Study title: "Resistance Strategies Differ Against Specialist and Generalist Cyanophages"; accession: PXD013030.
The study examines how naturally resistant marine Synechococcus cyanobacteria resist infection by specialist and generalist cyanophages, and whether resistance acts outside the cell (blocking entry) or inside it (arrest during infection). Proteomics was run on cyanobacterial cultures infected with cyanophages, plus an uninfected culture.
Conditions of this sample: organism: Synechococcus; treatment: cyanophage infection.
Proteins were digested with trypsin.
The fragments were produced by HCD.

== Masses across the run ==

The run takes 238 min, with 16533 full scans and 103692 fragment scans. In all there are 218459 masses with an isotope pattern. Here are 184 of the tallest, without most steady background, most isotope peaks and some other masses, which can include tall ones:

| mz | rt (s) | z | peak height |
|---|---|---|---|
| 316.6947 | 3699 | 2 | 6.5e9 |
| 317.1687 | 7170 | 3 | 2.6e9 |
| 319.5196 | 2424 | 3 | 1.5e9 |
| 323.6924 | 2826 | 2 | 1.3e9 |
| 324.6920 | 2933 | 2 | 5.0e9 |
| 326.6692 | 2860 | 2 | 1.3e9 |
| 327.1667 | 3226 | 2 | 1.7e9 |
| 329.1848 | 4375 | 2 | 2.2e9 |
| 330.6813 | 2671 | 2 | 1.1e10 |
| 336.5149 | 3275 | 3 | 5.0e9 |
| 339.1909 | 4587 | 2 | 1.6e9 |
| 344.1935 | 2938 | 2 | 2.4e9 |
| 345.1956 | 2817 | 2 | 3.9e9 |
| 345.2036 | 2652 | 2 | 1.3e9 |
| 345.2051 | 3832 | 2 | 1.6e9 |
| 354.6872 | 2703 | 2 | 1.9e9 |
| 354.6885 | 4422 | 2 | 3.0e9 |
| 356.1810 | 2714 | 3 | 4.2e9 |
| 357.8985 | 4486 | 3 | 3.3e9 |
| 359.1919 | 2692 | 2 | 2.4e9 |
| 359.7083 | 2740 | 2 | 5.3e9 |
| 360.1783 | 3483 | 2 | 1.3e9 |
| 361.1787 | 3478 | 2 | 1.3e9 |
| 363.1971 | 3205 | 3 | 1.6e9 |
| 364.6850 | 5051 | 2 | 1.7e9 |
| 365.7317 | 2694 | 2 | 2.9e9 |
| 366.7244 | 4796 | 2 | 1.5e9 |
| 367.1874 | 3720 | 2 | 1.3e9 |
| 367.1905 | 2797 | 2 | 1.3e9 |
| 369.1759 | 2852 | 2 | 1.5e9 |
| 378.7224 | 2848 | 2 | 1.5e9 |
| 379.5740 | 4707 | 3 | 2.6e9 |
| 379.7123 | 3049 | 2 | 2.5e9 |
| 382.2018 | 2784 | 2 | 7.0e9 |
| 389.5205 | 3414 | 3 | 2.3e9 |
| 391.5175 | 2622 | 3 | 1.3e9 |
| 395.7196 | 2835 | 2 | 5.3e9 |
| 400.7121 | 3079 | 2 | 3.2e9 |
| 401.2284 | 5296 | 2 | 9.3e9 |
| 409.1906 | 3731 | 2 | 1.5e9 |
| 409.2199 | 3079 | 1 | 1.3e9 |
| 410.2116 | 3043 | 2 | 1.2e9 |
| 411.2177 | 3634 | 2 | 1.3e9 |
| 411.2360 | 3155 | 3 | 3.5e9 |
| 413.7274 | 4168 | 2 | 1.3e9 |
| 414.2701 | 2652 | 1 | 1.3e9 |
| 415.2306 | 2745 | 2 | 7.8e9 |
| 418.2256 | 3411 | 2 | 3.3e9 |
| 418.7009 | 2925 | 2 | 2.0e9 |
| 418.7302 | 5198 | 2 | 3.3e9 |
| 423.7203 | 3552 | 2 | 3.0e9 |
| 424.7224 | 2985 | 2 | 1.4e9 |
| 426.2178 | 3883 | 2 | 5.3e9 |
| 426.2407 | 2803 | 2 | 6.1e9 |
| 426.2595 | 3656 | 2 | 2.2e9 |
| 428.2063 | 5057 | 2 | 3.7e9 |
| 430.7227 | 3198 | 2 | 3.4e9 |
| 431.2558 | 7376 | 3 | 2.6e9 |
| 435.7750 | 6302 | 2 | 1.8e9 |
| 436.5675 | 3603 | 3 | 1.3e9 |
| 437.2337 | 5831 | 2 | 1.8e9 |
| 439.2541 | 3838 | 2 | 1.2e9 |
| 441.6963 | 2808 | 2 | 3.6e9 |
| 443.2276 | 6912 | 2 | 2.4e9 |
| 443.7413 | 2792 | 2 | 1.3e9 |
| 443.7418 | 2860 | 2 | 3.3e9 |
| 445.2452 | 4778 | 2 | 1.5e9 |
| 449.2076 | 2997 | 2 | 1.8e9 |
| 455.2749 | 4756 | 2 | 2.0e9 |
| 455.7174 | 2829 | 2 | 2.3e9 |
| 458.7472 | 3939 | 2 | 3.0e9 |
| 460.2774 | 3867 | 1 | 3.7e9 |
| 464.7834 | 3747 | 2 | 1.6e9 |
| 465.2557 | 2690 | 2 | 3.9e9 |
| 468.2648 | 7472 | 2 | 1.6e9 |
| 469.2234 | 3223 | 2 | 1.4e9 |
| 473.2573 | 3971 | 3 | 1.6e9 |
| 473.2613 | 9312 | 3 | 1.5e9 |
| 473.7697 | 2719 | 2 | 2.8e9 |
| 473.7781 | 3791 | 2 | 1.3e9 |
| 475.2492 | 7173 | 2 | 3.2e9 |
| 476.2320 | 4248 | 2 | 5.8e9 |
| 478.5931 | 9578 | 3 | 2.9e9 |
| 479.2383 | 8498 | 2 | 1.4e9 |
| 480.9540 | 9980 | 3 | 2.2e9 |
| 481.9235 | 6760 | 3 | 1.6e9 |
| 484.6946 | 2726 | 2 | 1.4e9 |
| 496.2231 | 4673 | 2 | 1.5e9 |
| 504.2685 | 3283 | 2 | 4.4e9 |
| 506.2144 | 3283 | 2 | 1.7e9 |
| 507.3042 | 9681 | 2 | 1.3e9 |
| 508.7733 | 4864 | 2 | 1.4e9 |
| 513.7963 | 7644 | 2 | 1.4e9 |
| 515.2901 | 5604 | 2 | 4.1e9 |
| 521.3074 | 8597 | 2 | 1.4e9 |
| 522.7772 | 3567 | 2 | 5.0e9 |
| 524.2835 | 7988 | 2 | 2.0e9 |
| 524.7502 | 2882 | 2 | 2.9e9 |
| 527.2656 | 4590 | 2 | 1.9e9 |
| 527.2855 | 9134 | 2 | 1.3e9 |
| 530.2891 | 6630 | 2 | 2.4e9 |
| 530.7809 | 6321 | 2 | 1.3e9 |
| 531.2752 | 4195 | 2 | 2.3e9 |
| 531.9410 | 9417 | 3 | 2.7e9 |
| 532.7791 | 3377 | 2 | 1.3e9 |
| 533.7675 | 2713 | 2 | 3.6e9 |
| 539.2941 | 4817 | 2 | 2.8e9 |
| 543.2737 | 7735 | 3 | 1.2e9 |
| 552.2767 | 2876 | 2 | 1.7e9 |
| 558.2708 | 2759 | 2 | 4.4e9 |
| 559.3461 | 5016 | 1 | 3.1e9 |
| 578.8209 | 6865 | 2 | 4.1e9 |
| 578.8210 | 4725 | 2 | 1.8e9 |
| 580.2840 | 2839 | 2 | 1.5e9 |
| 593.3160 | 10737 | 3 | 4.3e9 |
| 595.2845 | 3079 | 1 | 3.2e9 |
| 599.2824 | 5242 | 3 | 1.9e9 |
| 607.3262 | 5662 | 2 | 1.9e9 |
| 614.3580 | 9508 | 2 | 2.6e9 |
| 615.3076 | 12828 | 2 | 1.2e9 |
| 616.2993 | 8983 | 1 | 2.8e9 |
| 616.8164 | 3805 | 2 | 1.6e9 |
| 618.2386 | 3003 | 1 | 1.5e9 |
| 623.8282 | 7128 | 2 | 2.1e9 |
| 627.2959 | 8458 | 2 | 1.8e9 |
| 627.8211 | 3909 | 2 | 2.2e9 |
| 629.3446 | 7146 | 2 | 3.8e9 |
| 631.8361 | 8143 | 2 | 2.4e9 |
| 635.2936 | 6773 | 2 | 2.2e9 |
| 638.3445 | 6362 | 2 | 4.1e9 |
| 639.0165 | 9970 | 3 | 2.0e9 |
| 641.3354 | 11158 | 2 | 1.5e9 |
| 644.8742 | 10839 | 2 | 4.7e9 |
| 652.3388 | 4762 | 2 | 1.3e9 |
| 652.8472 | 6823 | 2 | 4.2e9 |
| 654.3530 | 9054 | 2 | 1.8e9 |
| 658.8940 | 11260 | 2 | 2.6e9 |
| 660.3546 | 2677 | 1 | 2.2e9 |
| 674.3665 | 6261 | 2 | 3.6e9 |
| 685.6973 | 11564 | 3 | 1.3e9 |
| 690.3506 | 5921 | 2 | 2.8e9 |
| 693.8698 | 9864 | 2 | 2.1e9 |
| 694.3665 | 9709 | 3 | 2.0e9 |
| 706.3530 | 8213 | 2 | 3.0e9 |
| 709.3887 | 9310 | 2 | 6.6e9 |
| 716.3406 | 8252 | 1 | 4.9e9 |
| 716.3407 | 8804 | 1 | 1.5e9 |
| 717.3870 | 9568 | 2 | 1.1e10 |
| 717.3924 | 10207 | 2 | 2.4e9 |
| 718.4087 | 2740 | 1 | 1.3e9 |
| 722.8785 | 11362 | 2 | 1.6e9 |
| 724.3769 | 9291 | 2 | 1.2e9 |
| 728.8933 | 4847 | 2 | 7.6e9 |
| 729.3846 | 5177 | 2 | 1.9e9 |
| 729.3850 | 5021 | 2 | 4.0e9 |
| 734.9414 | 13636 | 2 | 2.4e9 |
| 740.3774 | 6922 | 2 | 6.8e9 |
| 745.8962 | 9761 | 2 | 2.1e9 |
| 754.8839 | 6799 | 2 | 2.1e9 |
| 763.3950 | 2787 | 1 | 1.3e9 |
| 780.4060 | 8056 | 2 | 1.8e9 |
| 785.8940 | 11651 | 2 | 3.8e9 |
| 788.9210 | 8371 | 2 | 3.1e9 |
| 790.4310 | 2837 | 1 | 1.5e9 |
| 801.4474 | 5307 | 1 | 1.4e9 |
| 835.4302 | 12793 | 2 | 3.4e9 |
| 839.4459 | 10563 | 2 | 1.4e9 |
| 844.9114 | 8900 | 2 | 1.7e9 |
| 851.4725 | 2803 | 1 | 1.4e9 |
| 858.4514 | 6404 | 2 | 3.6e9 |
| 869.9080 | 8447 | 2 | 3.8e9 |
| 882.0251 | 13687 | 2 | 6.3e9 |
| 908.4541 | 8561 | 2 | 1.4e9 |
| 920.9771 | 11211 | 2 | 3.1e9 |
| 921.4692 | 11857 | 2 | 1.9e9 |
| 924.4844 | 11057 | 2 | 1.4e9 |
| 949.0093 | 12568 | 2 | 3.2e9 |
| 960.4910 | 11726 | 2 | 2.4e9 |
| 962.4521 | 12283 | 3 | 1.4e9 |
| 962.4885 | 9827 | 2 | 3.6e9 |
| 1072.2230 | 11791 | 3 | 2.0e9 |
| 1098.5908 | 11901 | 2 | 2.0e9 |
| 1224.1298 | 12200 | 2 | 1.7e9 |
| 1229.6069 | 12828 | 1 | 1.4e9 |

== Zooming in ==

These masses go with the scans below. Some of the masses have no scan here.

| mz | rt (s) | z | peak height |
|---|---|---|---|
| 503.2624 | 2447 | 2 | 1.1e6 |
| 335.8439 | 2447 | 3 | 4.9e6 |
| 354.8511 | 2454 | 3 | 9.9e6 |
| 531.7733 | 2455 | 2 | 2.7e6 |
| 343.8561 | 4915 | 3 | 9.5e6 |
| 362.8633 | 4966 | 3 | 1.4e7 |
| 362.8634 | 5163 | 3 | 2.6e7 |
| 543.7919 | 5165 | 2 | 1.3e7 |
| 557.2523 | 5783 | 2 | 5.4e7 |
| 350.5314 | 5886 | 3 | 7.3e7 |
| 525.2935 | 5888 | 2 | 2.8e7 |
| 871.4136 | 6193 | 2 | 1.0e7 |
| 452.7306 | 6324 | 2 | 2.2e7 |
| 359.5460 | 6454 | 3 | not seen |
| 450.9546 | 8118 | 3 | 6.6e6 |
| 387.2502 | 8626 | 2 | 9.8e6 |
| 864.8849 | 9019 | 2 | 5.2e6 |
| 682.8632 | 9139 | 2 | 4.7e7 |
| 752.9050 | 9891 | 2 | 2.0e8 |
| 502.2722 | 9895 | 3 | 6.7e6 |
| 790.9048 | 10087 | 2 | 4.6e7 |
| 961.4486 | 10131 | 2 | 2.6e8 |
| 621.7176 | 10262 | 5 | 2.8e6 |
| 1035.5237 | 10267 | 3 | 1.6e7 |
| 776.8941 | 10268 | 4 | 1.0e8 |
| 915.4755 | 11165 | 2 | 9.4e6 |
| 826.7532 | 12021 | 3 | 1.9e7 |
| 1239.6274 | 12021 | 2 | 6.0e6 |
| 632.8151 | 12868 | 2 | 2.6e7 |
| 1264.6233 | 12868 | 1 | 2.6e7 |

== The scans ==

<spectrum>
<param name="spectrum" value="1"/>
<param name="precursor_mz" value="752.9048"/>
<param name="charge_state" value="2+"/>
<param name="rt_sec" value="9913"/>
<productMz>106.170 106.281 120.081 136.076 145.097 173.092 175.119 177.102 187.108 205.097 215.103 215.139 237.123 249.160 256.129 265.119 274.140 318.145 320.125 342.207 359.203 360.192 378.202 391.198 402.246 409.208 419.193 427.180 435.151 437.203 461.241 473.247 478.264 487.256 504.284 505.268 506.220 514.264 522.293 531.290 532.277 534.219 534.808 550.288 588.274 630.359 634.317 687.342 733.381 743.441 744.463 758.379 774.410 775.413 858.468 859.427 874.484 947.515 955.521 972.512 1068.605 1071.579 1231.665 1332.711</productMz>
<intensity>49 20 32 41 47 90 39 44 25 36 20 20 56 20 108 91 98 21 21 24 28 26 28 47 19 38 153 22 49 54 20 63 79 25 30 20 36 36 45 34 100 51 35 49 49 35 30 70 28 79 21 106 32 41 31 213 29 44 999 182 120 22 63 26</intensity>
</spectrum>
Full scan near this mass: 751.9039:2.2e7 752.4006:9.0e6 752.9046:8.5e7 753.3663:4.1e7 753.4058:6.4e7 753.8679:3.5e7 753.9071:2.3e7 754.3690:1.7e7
Sequence: TATYLPDLVEVQR (confidence 99%)
Assigned peaks: 136.08 immonium Y | 145.10 a(2) | 173.09 b(2) | 175.12 y(1) | 237.12 int TY-CO | 256.13 b(3)-H2O | 265.12 int TY | 274.14 b(3) | 360.19 int TYL-H2O | 378.20 int TYL | 402.25 y(3) | 409.21 a(4) | 419.19 b(4)-H2O | 437.20 b(4) | 478.26 y(8) 2+ | 514.26 y(4)-NH3 | 522.29 a(5) | 531.29 y(4) | 532.28 b(5)-H2O | 534.81 y(9) 2+ | 550.29 b(5) | 630.36 y(5) | 743.44 y(6) | 858.47 y(7) | 955.52 y(8) | 1068.61 y(9) | 1231.67 y(10) | 1332.71 y(11)

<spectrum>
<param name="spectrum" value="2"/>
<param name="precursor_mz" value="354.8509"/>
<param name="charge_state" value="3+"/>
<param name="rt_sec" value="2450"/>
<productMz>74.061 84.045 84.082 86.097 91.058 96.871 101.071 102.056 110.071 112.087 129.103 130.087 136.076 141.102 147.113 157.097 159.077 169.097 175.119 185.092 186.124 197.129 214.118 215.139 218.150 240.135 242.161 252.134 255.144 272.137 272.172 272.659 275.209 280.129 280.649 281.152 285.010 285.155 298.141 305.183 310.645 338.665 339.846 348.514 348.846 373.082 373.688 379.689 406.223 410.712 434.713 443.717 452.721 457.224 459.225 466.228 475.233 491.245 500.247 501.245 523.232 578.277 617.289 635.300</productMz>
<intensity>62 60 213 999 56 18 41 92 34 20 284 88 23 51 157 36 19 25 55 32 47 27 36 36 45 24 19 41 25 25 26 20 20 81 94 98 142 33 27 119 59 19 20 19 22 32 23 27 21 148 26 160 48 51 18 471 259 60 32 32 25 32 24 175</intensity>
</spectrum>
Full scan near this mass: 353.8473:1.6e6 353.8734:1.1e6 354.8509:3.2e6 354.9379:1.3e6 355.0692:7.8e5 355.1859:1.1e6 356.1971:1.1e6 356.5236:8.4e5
Sequence: IEK(cam)GSGESAK (confidence 85%)
Assigned peaks: 74.06 y(1) 2+ | 84.05 immonium E-H2O | 84.08 immonium K-NH3 | 86.10 immonium L/I | 102.06 immonium E | 129.10 y(1)-H2O | 130.09 y(1)-NH3 | 147.11 y(1) | 159.08 int SA | 215.14 a(2) | 218.15 y(2) | 305.18 y(3) | 348.85 precursor-H2O 3+ | 379.69 b(7) 2+ | 410.71 y(8) 2+ | 466.23 y(9)-H2O 2+ | 475.23 y(9) 2+ | 491.25 y(5) | 578.28 y(6) | 617.29 y(7)-H2O | 635.30 y(7)

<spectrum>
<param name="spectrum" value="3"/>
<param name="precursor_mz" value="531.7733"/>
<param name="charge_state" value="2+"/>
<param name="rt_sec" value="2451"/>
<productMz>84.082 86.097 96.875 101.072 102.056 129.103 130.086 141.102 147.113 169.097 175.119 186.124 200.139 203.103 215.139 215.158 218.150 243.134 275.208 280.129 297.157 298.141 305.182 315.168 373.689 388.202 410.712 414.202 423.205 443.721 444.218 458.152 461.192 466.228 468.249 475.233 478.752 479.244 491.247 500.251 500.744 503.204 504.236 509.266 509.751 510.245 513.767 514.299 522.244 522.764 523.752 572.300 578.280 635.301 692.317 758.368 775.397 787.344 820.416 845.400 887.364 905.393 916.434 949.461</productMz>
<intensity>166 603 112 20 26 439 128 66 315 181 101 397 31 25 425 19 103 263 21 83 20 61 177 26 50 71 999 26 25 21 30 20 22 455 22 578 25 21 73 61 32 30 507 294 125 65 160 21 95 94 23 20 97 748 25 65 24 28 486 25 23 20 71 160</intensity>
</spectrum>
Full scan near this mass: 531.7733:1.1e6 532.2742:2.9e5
Same neutral mass as scan 2, at another charge and at about the same time. The peaks in common include that scan's y(1), y(2), y(3), y(5), y(6), y(7), y(8) 2+ and y(9) 2+.
Sequence: IEK(cam)GSGESAK (confidence 75%)
Assigned peaks: 84.08 immonium K-NH3 | 86.10 immonium L/I | 102.06 immonium E | 129.10 y(1)-H2O | 130.09 y(1)-NH3 | 147.11 y(1) | 200.14 y(2)-H2O | 215.14 a(2) | 218.15 y(2) | 243.13 b(2) | 305.18 y(3) | 315.17 b(6) 2+ | 410.71 y(8) 2+ | 414.20 b(8)-H2O 2+ | 423.21 b(8) 2+ | 466.23 y(9)-H2O 2+ | 468.25 b(4)-NH3 | 475.23 y(9) 2+ | 491.25 y(5) | 572.30 b(5) | 578.28 y(6) | 635.30 y(7) | 758.37 b(7) | 820.42 y(8) | 845.40 b(8) | 916.43 b(9) | 949.46 y(9)

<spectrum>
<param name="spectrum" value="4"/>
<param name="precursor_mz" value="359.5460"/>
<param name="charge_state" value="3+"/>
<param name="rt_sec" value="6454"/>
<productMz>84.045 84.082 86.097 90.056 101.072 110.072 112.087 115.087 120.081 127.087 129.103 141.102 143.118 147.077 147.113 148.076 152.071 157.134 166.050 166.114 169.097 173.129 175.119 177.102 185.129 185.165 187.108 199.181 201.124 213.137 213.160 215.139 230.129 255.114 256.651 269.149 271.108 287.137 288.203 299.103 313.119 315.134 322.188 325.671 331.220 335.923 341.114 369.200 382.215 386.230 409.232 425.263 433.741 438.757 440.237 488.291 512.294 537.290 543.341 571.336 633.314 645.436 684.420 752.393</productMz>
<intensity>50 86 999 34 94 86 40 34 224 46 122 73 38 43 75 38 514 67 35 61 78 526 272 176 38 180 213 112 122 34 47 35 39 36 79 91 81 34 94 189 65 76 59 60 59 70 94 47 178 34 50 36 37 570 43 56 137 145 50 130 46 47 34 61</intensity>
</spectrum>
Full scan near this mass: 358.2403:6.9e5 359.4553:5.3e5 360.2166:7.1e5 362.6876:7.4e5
Sequence: TVIIGFDRR (confidence 99%)
Assigned peaks: 86.10 immonium L/I | 112.09 immonium R-NH3 | 120.08 immonium F | 166.11 y(2) 2+ | 173.13 a(2) | 175.12 y(1) | 185.17 int VI-CO | 201.12 b(2) | 213.16 int VI | 325.67 y(5) 2+ | 331.22 y(2) | 382.22 y(6) 2+ | 438.76 y(7) 2+ | 488.29 y(8) 2+ | 633.31 y(5)-NH3

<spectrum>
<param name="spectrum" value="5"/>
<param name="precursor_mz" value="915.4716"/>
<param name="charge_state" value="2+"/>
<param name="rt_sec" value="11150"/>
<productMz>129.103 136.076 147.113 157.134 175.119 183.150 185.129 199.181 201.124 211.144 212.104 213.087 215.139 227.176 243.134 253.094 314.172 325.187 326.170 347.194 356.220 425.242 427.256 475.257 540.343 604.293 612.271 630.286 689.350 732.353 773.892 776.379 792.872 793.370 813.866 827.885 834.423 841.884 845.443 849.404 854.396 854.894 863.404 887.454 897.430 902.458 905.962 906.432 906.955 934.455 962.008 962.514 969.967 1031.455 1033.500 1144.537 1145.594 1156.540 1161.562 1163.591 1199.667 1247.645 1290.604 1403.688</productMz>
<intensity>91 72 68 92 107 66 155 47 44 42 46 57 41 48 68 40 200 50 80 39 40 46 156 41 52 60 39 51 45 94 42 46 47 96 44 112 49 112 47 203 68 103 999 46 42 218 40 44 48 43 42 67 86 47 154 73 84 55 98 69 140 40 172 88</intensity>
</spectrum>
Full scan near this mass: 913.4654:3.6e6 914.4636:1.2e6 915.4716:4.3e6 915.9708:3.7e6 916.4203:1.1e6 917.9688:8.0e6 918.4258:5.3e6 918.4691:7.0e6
Sequence: ALELLEQMGIQEQAEK (confidence 99%)
Assigned peaks: 129.10 y(1)-H2O | 147.11 y(1) | 157.13 a(2) | 185.13 b(2) | 314.17 b(3) | 347.19 y(3) | 356.22 int LEL | 427.26 b(4) | 475.26 y(4) | 540.34 b(5) | 604.29 y(5) | 732.35 y(6) | 845.44 y(7) | 902.46 y(8) | 906.96 precursor-NH3 2+ | 1033.50 y(9) | 1144.54 y(10)-NH3 | 1161.56 y(10) | 1290.60 y(11) | 1403.69 y(12)

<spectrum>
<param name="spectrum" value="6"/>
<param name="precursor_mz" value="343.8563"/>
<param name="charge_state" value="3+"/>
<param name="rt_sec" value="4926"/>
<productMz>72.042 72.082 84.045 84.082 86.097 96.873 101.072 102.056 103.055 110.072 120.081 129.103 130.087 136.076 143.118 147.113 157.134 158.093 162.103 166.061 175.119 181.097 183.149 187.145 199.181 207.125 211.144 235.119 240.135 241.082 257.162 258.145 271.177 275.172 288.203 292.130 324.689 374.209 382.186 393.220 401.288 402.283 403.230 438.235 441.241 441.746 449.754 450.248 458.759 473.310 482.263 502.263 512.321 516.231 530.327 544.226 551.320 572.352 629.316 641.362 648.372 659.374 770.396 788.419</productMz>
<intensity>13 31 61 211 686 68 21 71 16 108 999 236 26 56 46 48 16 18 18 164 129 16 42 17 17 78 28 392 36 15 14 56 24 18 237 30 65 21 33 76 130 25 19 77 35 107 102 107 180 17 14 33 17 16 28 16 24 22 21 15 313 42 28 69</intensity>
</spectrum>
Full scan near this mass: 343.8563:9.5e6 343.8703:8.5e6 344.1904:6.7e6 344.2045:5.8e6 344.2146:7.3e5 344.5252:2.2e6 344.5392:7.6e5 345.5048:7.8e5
Sequence: FPHPIYQK (confidence 99%)
Assigned peaks: 84.05 immonium Q-NH3 | 84.08 immonium K-NH3 | 86.10 immonium L/I | 101.07 immonium Q | 110.07 immonium H | 120.08 immonium F | 129.10 y(1)-H2O | 130.09 y(1)-NH3 | 136.08 immonium Y | 147.11 y(1) | 183.15 int PI-CO | 207.13 int PH-CO | 211.14 int PI | 235.12 int PH | 257.16 y(2)-H2O | 258.15 y(2)-NH3 | 275.17 y(2) | 292.13 int YQ | 324.69 y(5) 2+ | 374.21 int PIY | 382.19 b(3) | 393.22 y(6) 2+ | 438.24 y(3) | 441.75 y(7) 2+ | 551.32 y(4) | 648.37 y(5)
Probable co-eluting peptide: IKEEELLR/3 at m/z 343.87, with 175.12 y(1) | 288.20 y(2) | 401.29 y(3) | 530.33 y(4) | 629.32 b(5) | 659.37 y(5) | 788.42 y(6)

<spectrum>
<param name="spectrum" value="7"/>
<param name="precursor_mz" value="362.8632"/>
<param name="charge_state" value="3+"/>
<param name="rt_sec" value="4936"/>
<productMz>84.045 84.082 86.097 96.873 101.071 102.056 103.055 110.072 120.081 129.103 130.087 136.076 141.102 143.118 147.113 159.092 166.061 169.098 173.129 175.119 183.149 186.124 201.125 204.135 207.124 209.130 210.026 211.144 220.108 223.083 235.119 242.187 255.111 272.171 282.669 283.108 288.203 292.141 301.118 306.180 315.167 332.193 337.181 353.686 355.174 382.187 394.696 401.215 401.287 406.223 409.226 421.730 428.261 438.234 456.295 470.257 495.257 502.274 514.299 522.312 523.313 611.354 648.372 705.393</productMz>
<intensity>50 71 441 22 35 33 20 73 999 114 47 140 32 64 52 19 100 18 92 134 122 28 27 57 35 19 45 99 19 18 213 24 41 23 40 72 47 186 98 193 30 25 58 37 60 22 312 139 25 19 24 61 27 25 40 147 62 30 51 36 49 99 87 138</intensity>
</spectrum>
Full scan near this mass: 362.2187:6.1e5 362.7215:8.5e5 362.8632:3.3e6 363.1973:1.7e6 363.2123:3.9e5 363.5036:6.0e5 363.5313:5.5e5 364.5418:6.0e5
Sequence: unknown

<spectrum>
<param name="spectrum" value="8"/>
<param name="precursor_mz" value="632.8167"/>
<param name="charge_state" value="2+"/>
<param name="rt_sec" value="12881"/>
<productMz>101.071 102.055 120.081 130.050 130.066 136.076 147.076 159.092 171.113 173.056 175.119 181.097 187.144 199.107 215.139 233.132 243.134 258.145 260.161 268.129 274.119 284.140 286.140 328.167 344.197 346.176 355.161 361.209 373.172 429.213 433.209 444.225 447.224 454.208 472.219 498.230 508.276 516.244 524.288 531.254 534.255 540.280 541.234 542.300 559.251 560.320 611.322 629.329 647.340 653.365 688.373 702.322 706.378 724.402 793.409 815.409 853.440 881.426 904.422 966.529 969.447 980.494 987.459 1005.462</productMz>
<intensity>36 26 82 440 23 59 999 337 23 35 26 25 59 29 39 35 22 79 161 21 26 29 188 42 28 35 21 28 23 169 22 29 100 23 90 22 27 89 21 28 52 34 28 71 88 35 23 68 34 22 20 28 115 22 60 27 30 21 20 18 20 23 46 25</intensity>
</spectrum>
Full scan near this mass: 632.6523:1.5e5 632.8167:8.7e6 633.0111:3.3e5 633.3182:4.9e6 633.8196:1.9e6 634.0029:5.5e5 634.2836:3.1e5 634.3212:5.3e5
Sequence: DGLWSPTFTIQ (confidence 99%)
Assigned peaks: 101.07 immonium Q | 120.08 immonium F | 130.05 y(1)-NH3 | 147.08 y(1) | 159.09 immonium W | 171.11 int GL | 173.06 b(2) | 181.10 int PT-H2O | 187.14 int TI-CO | 199.11 int PT | 215.14 int TI | 243.13 y(2)-NH3 | 258.15 a(3) | 260.16 y(2) | 268.13 b(3)-H2O | 274.12 int WS | 286.14 b(3) | 328.17 int PTF-H2O | 346.18 int PTF | 361.21 y(3) | 433.21 int SPTF | 444.23 a(4) | 447.22 int PTFT | 454.21 b(4)-H2O | 472.22 b(4) | 508.28 y(4) | 531.25 a(5) | 559.25 b(5) | 688.37 y(6)-H2O | 706.38 y(6) | 793.41 y(7) | 904.42 b(8) | 987.46 b(9)-H2O | 1005.46 b(9)

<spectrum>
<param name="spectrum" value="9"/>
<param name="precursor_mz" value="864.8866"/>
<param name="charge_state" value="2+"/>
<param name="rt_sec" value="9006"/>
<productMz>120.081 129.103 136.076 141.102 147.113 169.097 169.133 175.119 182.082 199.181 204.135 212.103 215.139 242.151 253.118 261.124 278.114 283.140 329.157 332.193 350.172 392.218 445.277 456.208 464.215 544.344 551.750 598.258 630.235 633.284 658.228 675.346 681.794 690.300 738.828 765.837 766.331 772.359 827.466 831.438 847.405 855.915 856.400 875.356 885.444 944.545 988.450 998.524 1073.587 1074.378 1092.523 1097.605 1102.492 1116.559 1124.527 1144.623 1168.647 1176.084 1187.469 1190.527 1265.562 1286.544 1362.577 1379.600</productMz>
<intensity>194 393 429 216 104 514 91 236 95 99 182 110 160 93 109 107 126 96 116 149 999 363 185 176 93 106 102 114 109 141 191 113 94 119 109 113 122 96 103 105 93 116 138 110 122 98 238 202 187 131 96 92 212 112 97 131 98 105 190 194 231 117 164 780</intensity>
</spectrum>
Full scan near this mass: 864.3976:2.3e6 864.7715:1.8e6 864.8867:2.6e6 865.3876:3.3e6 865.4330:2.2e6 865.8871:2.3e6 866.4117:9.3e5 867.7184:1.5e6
Sequence: no peptide assigned

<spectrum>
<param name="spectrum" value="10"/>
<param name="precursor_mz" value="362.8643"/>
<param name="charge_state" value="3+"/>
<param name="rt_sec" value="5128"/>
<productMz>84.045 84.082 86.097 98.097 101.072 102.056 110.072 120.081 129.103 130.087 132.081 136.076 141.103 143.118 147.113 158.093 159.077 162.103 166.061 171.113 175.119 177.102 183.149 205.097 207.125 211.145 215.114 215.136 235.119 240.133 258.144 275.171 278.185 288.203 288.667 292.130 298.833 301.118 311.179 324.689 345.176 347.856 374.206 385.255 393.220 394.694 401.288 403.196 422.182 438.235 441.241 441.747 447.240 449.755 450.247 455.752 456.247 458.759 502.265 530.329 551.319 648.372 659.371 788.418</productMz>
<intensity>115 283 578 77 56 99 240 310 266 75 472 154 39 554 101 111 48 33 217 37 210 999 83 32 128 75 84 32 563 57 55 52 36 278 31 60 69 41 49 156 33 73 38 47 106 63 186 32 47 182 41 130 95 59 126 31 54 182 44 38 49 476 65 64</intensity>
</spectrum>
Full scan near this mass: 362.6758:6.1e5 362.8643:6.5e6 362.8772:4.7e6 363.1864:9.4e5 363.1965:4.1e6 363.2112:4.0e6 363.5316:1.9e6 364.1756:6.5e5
Compared with scan 6, the neutral mass is about 57.02 Da heavier. Recurring here: scan 6's y(1), y(2), y(3), y(4), y(5), y(5) 2+, y(6) 2+ and y(7) 2+.
Sequence: (cam)-FPHPIYQK (confidence 85%)
Assigned peaks: 84.05 immonium Q-NH3 | 84.08 immonium K-NH3 | 86.10 immonium L/I | 101.07 immonium Q | 110.07 immonium H | 120.08 immonium F | 129.10 y(1)-H2O | 130.09 y(1)-NH3 | 136.08 immonium Y | 147.11 y(1) | 177.10 a(1) | 183.15 int PI-CO | 205.10 b(1) | 207.13 int PH-CO | 211.15 int PI | 235.12 int PH | 258.14 y(2)-NH3 | 275.17 y(2) | 292.13 int YQ | 324.69 y(5) 2+ | 374.21 int PIY | 393.22 y(6) 2+ | 438.24 y(3) | 441.75 y(7) 2+ | 502.27 int PIYQ | 551.32 y(4) | 648.37 y(5)

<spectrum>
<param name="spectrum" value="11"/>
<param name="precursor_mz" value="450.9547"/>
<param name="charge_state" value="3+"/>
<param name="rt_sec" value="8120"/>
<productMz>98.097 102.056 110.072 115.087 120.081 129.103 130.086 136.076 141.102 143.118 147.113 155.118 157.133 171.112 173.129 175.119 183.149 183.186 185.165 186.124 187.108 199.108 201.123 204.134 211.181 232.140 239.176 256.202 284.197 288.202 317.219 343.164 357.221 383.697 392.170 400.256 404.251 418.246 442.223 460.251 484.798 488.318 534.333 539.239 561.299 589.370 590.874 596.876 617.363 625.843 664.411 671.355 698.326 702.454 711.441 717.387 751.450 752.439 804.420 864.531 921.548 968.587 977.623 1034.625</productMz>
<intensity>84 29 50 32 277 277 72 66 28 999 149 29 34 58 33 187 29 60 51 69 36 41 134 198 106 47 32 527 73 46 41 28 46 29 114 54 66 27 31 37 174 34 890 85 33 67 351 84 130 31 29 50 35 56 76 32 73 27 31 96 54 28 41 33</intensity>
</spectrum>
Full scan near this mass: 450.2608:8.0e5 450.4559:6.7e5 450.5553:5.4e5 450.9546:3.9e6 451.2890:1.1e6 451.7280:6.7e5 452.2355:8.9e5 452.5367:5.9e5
Sequence: (cam)-LLVTRPPISLGK (confidence 85%)
Assigned peaks: 129.10 y(1)-H2O | 130.09 y(1)-NH3 | 143.12 a(1) | 147.11 y(1) | 171.11 b(1) | 173.13 int VT-CO | 186.12 y(2)-H2O | 187.11 y(2)-NH3 | 201.12 int VT | 204.13 y(2) | 256.20 a(2) | 284.20 b(2) | 317.22 y(3) | 404.25 y(4) | 484.80 y(9) 2+ | 534.33 y(10) 2+ | 590.87 y(11) 2+ | 711.44 y(7) | 968.59 y(9)

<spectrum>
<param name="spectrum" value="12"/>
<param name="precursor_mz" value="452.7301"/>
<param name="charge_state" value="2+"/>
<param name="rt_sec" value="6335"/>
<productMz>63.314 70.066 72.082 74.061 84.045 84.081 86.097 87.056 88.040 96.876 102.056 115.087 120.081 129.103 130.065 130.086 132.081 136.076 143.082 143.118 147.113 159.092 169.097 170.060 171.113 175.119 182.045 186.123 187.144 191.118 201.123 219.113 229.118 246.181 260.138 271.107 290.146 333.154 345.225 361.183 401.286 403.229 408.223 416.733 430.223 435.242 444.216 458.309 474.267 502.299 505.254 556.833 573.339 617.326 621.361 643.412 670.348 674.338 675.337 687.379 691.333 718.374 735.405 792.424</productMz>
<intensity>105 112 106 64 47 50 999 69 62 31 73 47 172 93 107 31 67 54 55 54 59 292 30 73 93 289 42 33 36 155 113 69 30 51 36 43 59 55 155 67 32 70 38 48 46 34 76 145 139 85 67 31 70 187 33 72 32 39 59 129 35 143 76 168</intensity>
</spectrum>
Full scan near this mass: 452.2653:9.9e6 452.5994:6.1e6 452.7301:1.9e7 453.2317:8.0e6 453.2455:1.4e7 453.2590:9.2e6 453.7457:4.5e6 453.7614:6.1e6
Sequence: WTDVIDR (confidence 99%)
Assigned peaks: 72.08 immonium V | 74.06 immonium T | 86.10 immonium L/I | 88.04 immonium D | 159.09 immonium W | 175.12 y(1) | 260.14 a(2) | 290.15 y(2) | 403.23 y(3) | 444.22 precursor-NH3 2+ | 502.30 y(4) | 617.33 y(5) | 718.37 y(6)

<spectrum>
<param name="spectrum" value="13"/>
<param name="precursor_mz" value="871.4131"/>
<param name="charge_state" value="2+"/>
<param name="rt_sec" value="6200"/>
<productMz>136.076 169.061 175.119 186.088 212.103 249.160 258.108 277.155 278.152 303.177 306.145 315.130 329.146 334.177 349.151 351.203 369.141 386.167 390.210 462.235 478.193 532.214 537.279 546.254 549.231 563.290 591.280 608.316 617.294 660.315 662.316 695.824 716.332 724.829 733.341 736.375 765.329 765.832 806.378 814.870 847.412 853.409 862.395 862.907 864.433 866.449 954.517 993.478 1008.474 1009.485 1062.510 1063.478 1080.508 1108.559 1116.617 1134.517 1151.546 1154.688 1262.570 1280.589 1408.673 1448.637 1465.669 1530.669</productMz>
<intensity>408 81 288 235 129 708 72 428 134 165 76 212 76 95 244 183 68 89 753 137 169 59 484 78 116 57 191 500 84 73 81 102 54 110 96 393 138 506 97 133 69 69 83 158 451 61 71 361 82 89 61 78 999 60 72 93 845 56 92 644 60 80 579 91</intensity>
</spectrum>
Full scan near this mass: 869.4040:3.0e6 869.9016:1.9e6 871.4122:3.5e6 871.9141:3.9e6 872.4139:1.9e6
Sequence: IYGQEASEQQAFSQR (confidence 99%)
Assigned peaks: 136.08 immonium Y | 175.12 y(1) | 186.09 int GQ | 249.16 a(2) | 258.11 int QE | 277.16 b(2) | 303.18 y(2) | 306.15 int AFS | 315.13 int GQE | 329.15 int QEA | 334.18 b(3) | 349.15 int YGQ | 386.17 int EQQ | 390.21 y(3) | 462.24 b(4) | 478.19 int YGQE | 537.28 y(4) | 591.28 b(5) | 608.32 y(5) | 662.32 b(6) | 695.82 y(12)-H2O 2+ | 724.83 y(13)-NH3 2+ | 733.34 y(13) 2+ | 736.38 y(6) | 814.87 y(14) 2+ | 847.41 y(7)-NH3 | 862.91 precursor-NH3 2+ | 864.43 y(7) | 993.48 y(8) | 1063.48 y(9)-NH3 | 1080.51 y(9) | 1134.52 b(10) | 1151.55 y(10) | 1262.57 y(11)-H2O | 1280.59 y(11) | 1448.64 y(13)-NH3 | 1465.67 y(13)

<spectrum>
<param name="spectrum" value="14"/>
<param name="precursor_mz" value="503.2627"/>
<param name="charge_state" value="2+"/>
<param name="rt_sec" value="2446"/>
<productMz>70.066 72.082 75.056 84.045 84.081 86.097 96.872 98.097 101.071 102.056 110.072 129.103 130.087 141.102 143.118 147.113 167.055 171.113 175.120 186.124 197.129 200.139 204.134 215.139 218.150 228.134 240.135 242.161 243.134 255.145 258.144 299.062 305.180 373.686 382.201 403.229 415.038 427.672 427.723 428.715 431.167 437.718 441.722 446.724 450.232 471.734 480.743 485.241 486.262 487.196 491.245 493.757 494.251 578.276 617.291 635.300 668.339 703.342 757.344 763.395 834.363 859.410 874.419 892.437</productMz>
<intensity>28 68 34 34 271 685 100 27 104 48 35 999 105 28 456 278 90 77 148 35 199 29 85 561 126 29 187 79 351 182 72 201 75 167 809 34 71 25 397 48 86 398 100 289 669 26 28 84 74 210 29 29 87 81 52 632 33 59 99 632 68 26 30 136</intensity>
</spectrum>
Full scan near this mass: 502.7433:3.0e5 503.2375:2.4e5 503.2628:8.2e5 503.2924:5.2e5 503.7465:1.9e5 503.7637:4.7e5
Against scan 2, the neutral mass is about 57.02 Da lighter. Shared peaks include that scan's y(1), y(2), y(3), y(5), y(6) and y(7). Shifted by that mass, divided by the ion's charge: scan 2's y(8) 2+ to 382.20, y(9) 2+ to 446.72.
Sequence: IEKGSGESAK (confidence 99%)
Assigned peaks: 84.05 immonium E-H2O | 84.08 immonium K-NH3 | 86.10 immonium L/I | 102.06 immonium E | 129.10 y(1)-H2O | 130.09 y(1)-NH3 | 147.11 y(1) | 186.12 int KG | 200.14 y(2)-H2O | 215.14 a(2) | 218.15 y(2) | 243.13 b(2) | 258.14 b(5) 2+ | 305.18 y(3) | 373.69 y(8)-NH3 2+ | 382.20 y(8) 2+ | 437.72 y(9)-H2O 2+ | 446.72 y(9) 2+ | 491.25 y(5) | 578.28 y(6) | 617.29 y(7)-H2O | 635.30 y(7) | 763.40 y(8) | 859.41 b(9) | 874.42 y(9)-H2O | 892.44 y(9)

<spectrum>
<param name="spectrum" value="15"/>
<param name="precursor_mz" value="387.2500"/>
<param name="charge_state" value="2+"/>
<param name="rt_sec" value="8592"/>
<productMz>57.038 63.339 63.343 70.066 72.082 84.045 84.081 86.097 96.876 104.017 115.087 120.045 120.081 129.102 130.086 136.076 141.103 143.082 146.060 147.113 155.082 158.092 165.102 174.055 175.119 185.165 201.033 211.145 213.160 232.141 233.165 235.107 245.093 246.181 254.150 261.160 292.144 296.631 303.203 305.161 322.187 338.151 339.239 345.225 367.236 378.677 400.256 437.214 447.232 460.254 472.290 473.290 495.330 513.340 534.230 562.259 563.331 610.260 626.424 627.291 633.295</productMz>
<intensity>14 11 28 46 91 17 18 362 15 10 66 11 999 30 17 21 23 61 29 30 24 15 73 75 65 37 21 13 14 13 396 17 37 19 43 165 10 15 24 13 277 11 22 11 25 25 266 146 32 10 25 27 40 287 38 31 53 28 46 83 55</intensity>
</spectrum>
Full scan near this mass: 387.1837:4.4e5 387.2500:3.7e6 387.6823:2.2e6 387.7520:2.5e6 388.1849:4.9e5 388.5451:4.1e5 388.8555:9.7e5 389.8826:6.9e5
Sequence: FIIPGVK (confidence 99%)
Assigned peaks: 70.07 immonium P | 72.08 immonium V | 84.08 immonium K-NH3 | 86.10 immonium L/I | 120.08 immonium F | 129.10 y(1)-H2O | 130.09 y(1)-NH3 | 147.11 y(1) | 155.08 int PG | 211.15 int IP | 233.17 a(2) | 246.18 y(2) | 254.15 int PGV | 261.16 b(2) | 303.20 y(3) | 367.24 int IPGV | 400.26 y(4) | 513.34 y(5) | 626.42 y(6)

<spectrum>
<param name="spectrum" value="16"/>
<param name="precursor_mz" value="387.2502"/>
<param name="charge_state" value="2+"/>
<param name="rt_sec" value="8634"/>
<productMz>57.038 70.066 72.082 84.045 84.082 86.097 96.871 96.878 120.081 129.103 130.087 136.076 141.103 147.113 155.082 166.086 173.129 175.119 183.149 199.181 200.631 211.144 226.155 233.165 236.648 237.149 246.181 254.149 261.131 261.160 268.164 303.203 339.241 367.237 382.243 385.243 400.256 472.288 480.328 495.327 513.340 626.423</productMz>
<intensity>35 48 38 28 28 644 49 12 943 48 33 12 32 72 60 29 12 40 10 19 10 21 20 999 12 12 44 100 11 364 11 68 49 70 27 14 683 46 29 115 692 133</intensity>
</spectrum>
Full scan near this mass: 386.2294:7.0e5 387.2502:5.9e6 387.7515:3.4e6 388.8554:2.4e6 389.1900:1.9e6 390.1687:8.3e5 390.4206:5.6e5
Same precursor as scan 15. Shared peaks include scan 15's b(2), y(1), y(2), y(3), y(4), y(5) and y(6).
Sequence: FIIPGVK (confidence 99%)
Assigned peaks: 70.07 immonium P | 72.08 immonium V | 84.08 immonium K-NH3 | 86.10 immonium L/I | 120.08 immonium F | 129.10 y(1)-H2O | 130.09 y(1)-NH3 | 147.11 y(1) | 155.08 int PG | 183.15 int IP-CO | 200.63 y(4) 2+ | 211.14 int IP | 233.17 a(2) | 246.18 y(2) | 254.15 int PGV | 261.16 b(2) | 268.16 int IPG | 303.20 y(3) | 367.24 int IPGV | 382.24 y(4)-H2O | 400.26 y(4) | 513.34 y(5) | 626.42 y(6)

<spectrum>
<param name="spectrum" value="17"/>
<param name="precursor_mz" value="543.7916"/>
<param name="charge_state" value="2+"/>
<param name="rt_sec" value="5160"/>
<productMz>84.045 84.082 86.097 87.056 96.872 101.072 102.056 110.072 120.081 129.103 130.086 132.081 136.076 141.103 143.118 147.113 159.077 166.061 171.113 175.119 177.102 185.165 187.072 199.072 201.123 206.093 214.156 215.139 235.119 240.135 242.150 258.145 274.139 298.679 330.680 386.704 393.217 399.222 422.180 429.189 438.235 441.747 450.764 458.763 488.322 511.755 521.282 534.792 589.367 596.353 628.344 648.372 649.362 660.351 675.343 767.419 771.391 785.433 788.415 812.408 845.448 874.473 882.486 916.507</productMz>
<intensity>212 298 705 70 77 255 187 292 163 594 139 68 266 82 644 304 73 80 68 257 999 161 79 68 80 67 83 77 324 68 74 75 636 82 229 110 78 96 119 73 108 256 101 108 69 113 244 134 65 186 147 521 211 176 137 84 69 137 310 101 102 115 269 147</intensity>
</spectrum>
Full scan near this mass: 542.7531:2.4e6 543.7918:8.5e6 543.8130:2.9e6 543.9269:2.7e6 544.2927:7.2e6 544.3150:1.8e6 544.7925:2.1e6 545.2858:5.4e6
Sequence: unidentified

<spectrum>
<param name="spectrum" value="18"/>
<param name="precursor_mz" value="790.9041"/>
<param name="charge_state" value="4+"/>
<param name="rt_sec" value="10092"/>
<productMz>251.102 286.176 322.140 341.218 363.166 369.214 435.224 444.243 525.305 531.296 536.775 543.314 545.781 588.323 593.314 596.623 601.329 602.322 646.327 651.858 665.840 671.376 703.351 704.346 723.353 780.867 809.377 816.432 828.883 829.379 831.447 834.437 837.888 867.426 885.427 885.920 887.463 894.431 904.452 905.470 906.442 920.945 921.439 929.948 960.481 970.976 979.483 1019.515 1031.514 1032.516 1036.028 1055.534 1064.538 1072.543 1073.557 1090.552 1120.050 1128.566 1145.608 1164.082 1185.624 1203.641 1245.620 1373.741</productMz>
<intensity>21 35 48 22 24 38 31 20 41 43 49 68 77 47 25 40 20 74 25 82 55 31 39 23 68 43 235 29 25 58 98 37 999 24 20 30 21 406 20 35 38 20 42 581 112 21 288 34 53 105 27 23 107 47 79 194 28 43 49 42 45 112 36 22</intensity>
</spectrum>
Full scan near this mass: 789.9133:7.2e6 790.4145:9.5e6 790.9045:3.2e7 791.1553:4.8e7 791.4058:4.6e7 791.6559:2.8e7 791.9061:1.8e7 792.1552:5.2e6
Sequence: ALTTGVQYAQGLVALGGDDEQLEKDNNK(cam)R (confidence 40%) / ALTTGVQYAQGLVALGGDDEQLEK(cam)DNNKR (confidence 25%) / ALTTGVQYAQGLVALGGDDEQLEKD(cam)NNKR (confidence 5%)
Same sequence; the site is what is uncertain.
Assigned peaks under the best match: 286.18 b(3) | 341.22 int GLVA | 363.17 int QYA | 369.21 b(4)-H2O | 444.24 b(5) | 525.31 b(6)-H2O | 543.31 b(6) | 588.32 y(4) | 596.62 y(15) 3+ | 665.84 y(10) 2+ | 671.38 b(7) | 703.35 y(5) | 723.35 y(11) 2+ | 780.87 y(12) 2+ | 809.38 y(13) 2+ | 816.43 b(8)-H2O | 828.88 y(14)-H2O 2+ | 829.38 y(14)-NH3 2+ | 831.45 y(6) | 834.44 b(8) | 837.89 y(14) 2+ | 885.43 y(15)-H2O 2+ | 885.92 y(15)-NH3 2+ | 887.46 b(9)-H2O | 894.43 y(15) 2+ | 905.47 b(9) | 920.95 y(16)-H2O 2+ | 921.44 y(16)-NH3 2+ | 929.95 y(16) 2+ | 960.48 y(7) | 970.98 y(17)-NH3 2+ | 979.48 y(17) 2+ | 1036.03 y(18) 2+ | 1055.53 y(19)-H2O 2+ | 1064.54 y(19) 2+ | 1072.54 b(11)-H2O | 1090.55 b(11) | 1120.05 y(20)-NH3 2+ | 1128.57 y(20) 2+ | 1164.08 y(21) 2+ | 1185.62 b(12)-H2O | 1203.64 b(12) | 1245.62 y(22) 2+ | 1373.74 b(14)

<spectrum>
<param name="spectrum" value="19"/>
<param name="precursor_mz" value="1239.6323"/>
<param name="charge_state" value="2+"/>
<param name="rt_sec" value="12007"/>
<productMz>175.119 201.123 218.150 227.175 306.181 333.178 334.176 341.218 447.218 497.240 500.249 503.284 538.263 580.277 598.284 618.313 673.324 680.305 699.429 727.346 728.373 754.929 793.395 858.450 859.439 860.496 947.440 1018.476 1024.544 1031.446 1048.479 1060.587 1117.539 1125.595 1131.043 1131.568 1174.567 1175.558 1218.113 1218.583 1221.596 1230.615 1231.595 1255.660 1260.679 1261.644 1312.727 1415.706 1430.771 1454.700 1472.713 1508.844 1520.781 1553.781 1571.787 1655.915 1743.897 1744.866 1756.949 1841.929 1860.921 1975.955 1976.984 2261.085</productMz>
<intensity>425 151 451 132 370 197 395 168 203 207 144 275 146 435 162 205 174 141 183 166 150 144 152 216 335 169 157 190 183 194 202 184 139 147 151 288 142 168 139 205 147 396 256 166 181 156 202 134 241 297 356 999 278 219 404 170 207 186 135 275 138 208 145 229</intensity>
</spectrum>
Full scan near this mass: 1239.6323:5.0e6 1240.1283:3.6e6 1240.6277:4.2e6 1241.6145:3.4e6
Sequence: RSFALTALAEAEGISVEDDAVDAK (confidence 90%)
Assigned peaks: 201.12 y(2)-NH3 | 218.15 y(2) | 333.18 y(3) | 503.28 y(5) | 618.31 y(6) | 860.50 b(8) | 1031.45 y(10)-NH3 | 1048.48 y(10) | 1060.59 b(10) | 1131.04 b(22) 2+ | 1218.58 y(12) | 1230.62 precursor-H2O 2+ | 1260.68 b(12) | 1430.77 b(14) | 1860.92 b(18) | 1975.96 b(19) | 2261.09 b(22)

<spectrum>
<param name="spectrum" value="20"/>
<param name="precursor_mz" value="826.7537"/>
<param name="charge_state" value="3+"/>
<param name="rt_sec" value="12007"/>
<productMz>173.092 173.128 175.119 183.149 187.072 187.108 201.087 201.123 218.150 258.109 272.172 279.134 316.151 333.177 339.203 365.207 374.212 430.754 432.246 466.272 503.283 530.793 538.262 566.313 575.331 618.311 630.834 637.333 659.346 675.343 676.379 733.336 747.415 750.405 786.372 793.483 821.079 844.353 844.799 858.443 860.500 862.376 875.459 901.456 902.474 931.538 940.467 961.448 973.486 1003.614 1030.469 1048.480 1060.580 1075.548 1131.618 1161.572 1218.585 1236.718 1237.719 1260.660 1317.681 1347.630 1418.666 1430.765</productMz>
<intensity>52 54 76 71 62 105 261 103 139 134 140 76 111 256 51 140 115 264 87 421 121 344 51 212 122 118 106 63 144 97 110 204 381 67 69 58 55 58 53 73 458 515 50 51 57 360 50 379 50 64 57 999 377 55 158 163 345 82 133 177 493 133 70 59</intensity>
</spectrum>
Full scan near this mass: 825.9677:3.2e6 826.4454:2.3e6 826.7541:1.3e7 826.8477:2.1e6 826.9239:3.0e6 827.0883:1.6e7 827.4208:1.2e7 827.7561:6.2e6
Same neutral mass as scan 19, at another charge and at about the same time. Shared peaks include that scan's b(12), b(14), y(2), y(3), y(5), y(6), y(10) and y(12).
Sequence: RSFALTALAEAEGISVEDDAVDAK (confidence 99%)
Assigned peaks: 173.09 int TA | 187.07 int EG | 187.11 int SV | 201.09 int AE | 201.12 y(2)-NH3 | 218.15 y(2) | 258.11 int AEG | 316.15 y(3)-NH3 | 333.18 y(3) | 365.21 b(7)-H2O 2+ | 374.21 b(7) 2+ | 430.75 b(8) 2+ | 432.25 y(4) | 466.27 b(9) 2+ | 503.28 y(5) | 530.79 b(10) 2+ | 566.31 b(11) 2+ | 575.33 b(5) | 618.31 y(6) | 630.83 b(12) 2+ | 659.35 b(13) 2+ | 676.38 b(6) | 733.34 y(7) | 747.42 b(7) | 821.08 precursor-NH3 3+ | 860.50 b(8) | 862.38 y(8) | 931.54 b(9) | 961.45 y(9) | 1030.47 y(10)-H2O | 1048.48 y(10) | 1060.58 b(10) | 1131.62 b(11) | 1161.57 y(11) | 1218.59 y(12) | 1260.66 b(12) | 1317.68 b(13) | 1347.63 y(13) | 1418.67 y(14) | 1430.77 b(14)

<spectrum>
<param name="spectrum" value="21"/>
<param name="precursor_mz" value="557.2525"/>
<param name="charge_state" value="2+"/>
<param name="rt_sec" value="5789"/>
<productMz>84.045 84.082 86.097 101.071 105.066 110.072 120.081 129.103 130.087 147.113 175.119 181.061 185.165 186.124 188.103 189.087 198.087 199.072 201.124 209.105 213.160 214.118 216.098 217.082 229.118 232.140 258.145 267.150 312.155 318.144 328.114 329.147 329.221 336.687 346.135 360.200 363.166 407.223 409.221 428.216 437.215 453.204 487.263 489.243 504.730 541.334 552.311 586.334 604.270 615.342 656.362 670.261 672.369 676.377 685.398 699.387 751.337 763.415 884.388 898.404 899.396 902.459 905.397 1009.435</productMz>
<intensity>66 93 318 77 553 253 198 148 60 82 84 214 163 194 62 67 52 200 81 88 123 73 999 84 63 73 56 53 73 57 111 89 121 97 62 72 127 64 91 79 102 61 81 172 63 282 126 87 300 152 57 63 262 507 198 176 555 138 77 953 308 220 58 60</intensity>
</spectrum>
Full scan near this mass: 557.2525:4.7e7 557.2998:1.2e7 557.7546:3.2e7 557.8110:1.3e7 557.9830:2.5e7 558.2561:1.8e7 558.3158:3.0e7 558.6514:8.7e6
Sequence: SQFFDEQGR (confidence 99%)
Assigned peaks: 84.05 immonium E-H2O | 101.07 immonium Q | 120.08 immonium F | 175.12 y(1) | 188.10 a(2) | 198.09 b(2)-H2O | 199.07 b(2)-NH3 | 216.10 b(2) | 232.14 y(2) | 360.20 y(3) | 363.17 b(3) | 489.24 y(4) | 504.73 y(8)-H2O 2+ | 604.27 y(5) | 751.34 y(6) | 898.40 y(7) | 1009.44 y(8)-NH3

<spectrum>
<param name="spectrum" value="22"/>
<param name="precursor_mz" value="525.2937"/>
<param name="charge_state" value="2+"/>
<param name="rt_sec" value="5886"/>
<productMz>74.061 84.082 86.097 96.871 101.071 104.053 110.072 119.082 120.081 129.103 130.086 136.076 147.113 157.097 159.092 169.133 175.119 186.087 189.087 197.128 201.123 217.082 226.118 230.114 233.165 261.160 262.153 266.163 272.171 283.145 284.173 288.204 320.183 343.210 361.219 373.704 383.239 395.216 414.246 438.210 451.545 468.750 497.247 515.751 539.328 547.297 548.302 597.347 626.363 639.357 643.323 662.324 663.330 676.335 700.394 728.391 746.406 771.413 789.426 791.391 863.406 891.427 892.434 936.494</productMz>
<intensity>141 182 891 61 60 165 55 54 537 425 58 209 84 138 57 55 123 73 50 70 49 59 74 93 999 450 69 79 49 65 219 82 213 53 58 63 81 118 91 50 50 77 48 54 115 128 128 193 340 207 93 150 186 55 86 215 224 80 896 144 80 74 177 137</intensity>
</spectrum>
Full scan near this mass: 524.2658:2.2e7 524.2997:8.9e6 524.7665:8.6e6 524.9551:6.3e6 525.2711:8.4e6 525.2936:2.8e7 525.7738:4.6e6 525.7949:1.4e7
Sequence: LFYSGVVHK (confidence 99%)
Assigned peaks: 84.08 immonium K-NH3 | 86.10 immonium L/I | 110.07 immonium H | 120.08 immonium F | 129.10 y(1)-H2O | 130.09 y(1)-NH3 | 136.08 immonium Y | 147.11 y(1) | 157.10 int GV | 233.17 a(2) | 261.16 b(2) | 266.16 y(2)-H2O | 284.17 y(2) | 383.24 y(3) | 395.22 y(7) 2+ | 468.75 y(8) 2+ | 539.33 y(5) | 626.36 y(6) | 771.41 y(7)-H2O | 789.43 y(7) | 936.49 y(8)

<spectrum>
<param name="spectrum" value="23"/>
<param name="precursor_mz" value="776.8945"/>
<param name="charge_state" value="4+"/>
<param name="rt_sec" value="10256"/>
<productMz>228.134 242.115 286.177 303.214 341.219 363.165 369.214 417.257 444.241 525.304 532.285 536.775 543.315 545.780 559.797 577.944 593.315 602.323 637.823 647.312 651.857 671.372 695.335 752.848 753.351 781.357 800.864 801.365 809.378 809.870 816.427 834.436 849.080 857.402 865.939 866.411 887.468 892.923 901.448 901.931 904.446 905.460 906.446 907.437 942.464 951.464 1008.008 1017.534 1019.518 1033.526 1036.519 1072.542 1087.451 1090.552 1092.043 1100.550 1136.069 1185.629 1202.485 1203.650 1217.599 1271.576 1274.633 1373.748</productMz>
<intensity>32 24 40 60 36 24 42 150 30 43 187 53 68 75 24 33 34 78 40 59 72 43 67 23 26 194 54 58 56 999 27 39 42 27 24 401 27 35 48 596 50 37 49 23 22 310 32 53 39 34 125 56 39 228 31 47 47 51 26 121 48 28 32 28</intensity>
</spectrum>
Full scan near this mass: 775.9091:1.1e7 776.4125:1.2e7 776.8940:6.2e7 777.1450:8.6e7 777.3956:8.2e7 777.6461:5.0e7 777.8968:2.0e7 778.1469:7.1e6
Sequence: ALTTGVQYAQGLVALGGDDEQLEKDN(deam)NKR (confidence 85%) / ALTTGVQYAQGLVALGGDDEQLEKDNN(deam)KR (confidence 10%)
Same sequence; the site is what is uncertain.
Assigned peaks under the best match: 228.13 int VQ | 286.18 b(3) | 303.21 y(2) | 341.22 int GLVA | 363.17 int QYA | 369.21 b(4)-H2O | 417.26 y(3) | 444.24 b(5) | 525.30 b(6)-H2O | 532.29 y(4) | 543.32 b(6) | 577.94 y(15) 3+ | 637.82 y(10) 2+ | 647.31 y(5) | 671.37 b(7) | 695.34 y(11) 2+ | 752.85 y(12) 2+ | 753.35 y(12) 2+ M+1 | 781.36 y(13) 2+ | 800.86 y(14)-H2O 2+ | 801.37 y(14)-H2O 2+ M+1 | 809.87 y(14) 2+ | 816.43 b(8)-H2O | 834.44 b(8) | 857.40 y(15)-H2O 2+ | 866.41 y(15) 2+ | 887.47 b(9)-H2O | 892.92 y(16)-H2O 2+ | 901.93 y(16) 2+ | 904.45 y(7) | 942.46 y(17)-H2O 2+ | 951.46 y(17) 2+ | 1008.01 y(18) 2+ | 1017.53 y(8) | 1033.53 b(10) | 1036.52 y(19) 2+ | 1072.54 b(11)-H2O | 1090.55 b(11) | 1092.04 y(20)-NH3 2+ | 1100.55 y(20) 2+ | 1136.07 y(21) 2+ | 1185.63 b(12)-H2O | 1217.60 y(22) 2+ | 1274.63 y(10) | 1373.75 b(14)

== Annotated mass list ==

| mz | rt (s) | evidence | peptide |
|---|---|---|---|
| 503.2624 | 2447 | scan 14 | IEKGSGESAK |
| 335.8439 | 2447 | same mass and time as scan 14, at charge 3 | IEKGSGESAK |
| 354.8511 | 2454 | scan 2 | IEK(cam)GSGESAK |
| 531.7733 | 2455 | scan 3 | IEK(cam)GSGESAK (uncertain) |
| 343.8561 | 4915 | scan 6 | FPHPIYQK |
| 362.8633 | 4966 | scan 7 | no label |
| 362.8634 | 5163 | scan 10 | (cam)-FPHPIYQK |
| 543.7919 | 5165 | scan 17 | no label |
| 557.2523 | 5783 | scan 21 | SQFFDEQGR |
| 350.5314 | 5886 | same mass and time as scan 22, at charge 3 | LFYSGVVHK |
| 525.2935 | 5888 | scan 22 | LFYSGVVHK |
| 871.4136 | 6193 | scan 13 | IYGQEASEQQAFSQR |
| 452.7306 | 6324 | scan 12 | WTDVIDR |
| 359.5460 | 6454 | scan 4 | TVIIGFDRR |
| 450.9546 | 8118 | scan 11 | (cam)-LLVTRPPISLGK |
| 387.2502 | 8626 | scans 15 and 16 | FIIPGVK |
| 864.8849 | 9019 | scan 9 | no label |
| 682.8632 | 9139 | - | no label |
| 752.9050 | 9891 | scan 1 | TATYLPDLVEVQR |
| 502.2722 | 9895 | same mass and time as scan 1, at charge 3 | TATYLPDLVEVQR |
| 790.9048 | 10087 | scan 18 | ALTTGVQYAQGLVALGGDDEQLEKDNNK(cam)R (only a guess) |
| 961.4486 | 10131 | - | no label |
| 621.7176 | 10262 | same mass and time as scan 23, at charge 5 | ALTTGVQYAQGLVALGGDDEQLEKDN(deam)NKR (site uncertain) |
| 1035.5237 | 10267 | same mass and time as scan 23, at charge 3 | ALTTGVQYAQGLVALGGDDEQLEKDN(deam)NKR (site uncertain) |
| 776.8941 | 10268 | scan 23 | ALTTGVQYAQGLVALGGDDEQLEKDN(deam)NKR (site uncertain) |
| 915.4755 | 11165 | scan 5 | ALELLEQMGIQEQAEK |
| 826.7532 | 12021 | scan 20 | RSFALTALAEAEGISVEDDAVDAK |
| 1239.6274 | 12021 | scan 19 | RSFALTALAEAEGISVEDDAVDAK |
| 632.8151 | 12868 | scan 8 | DGLWSPTFTIQ |
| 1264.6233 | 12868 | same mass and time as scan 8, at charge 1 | DGLWSPTFTIQ |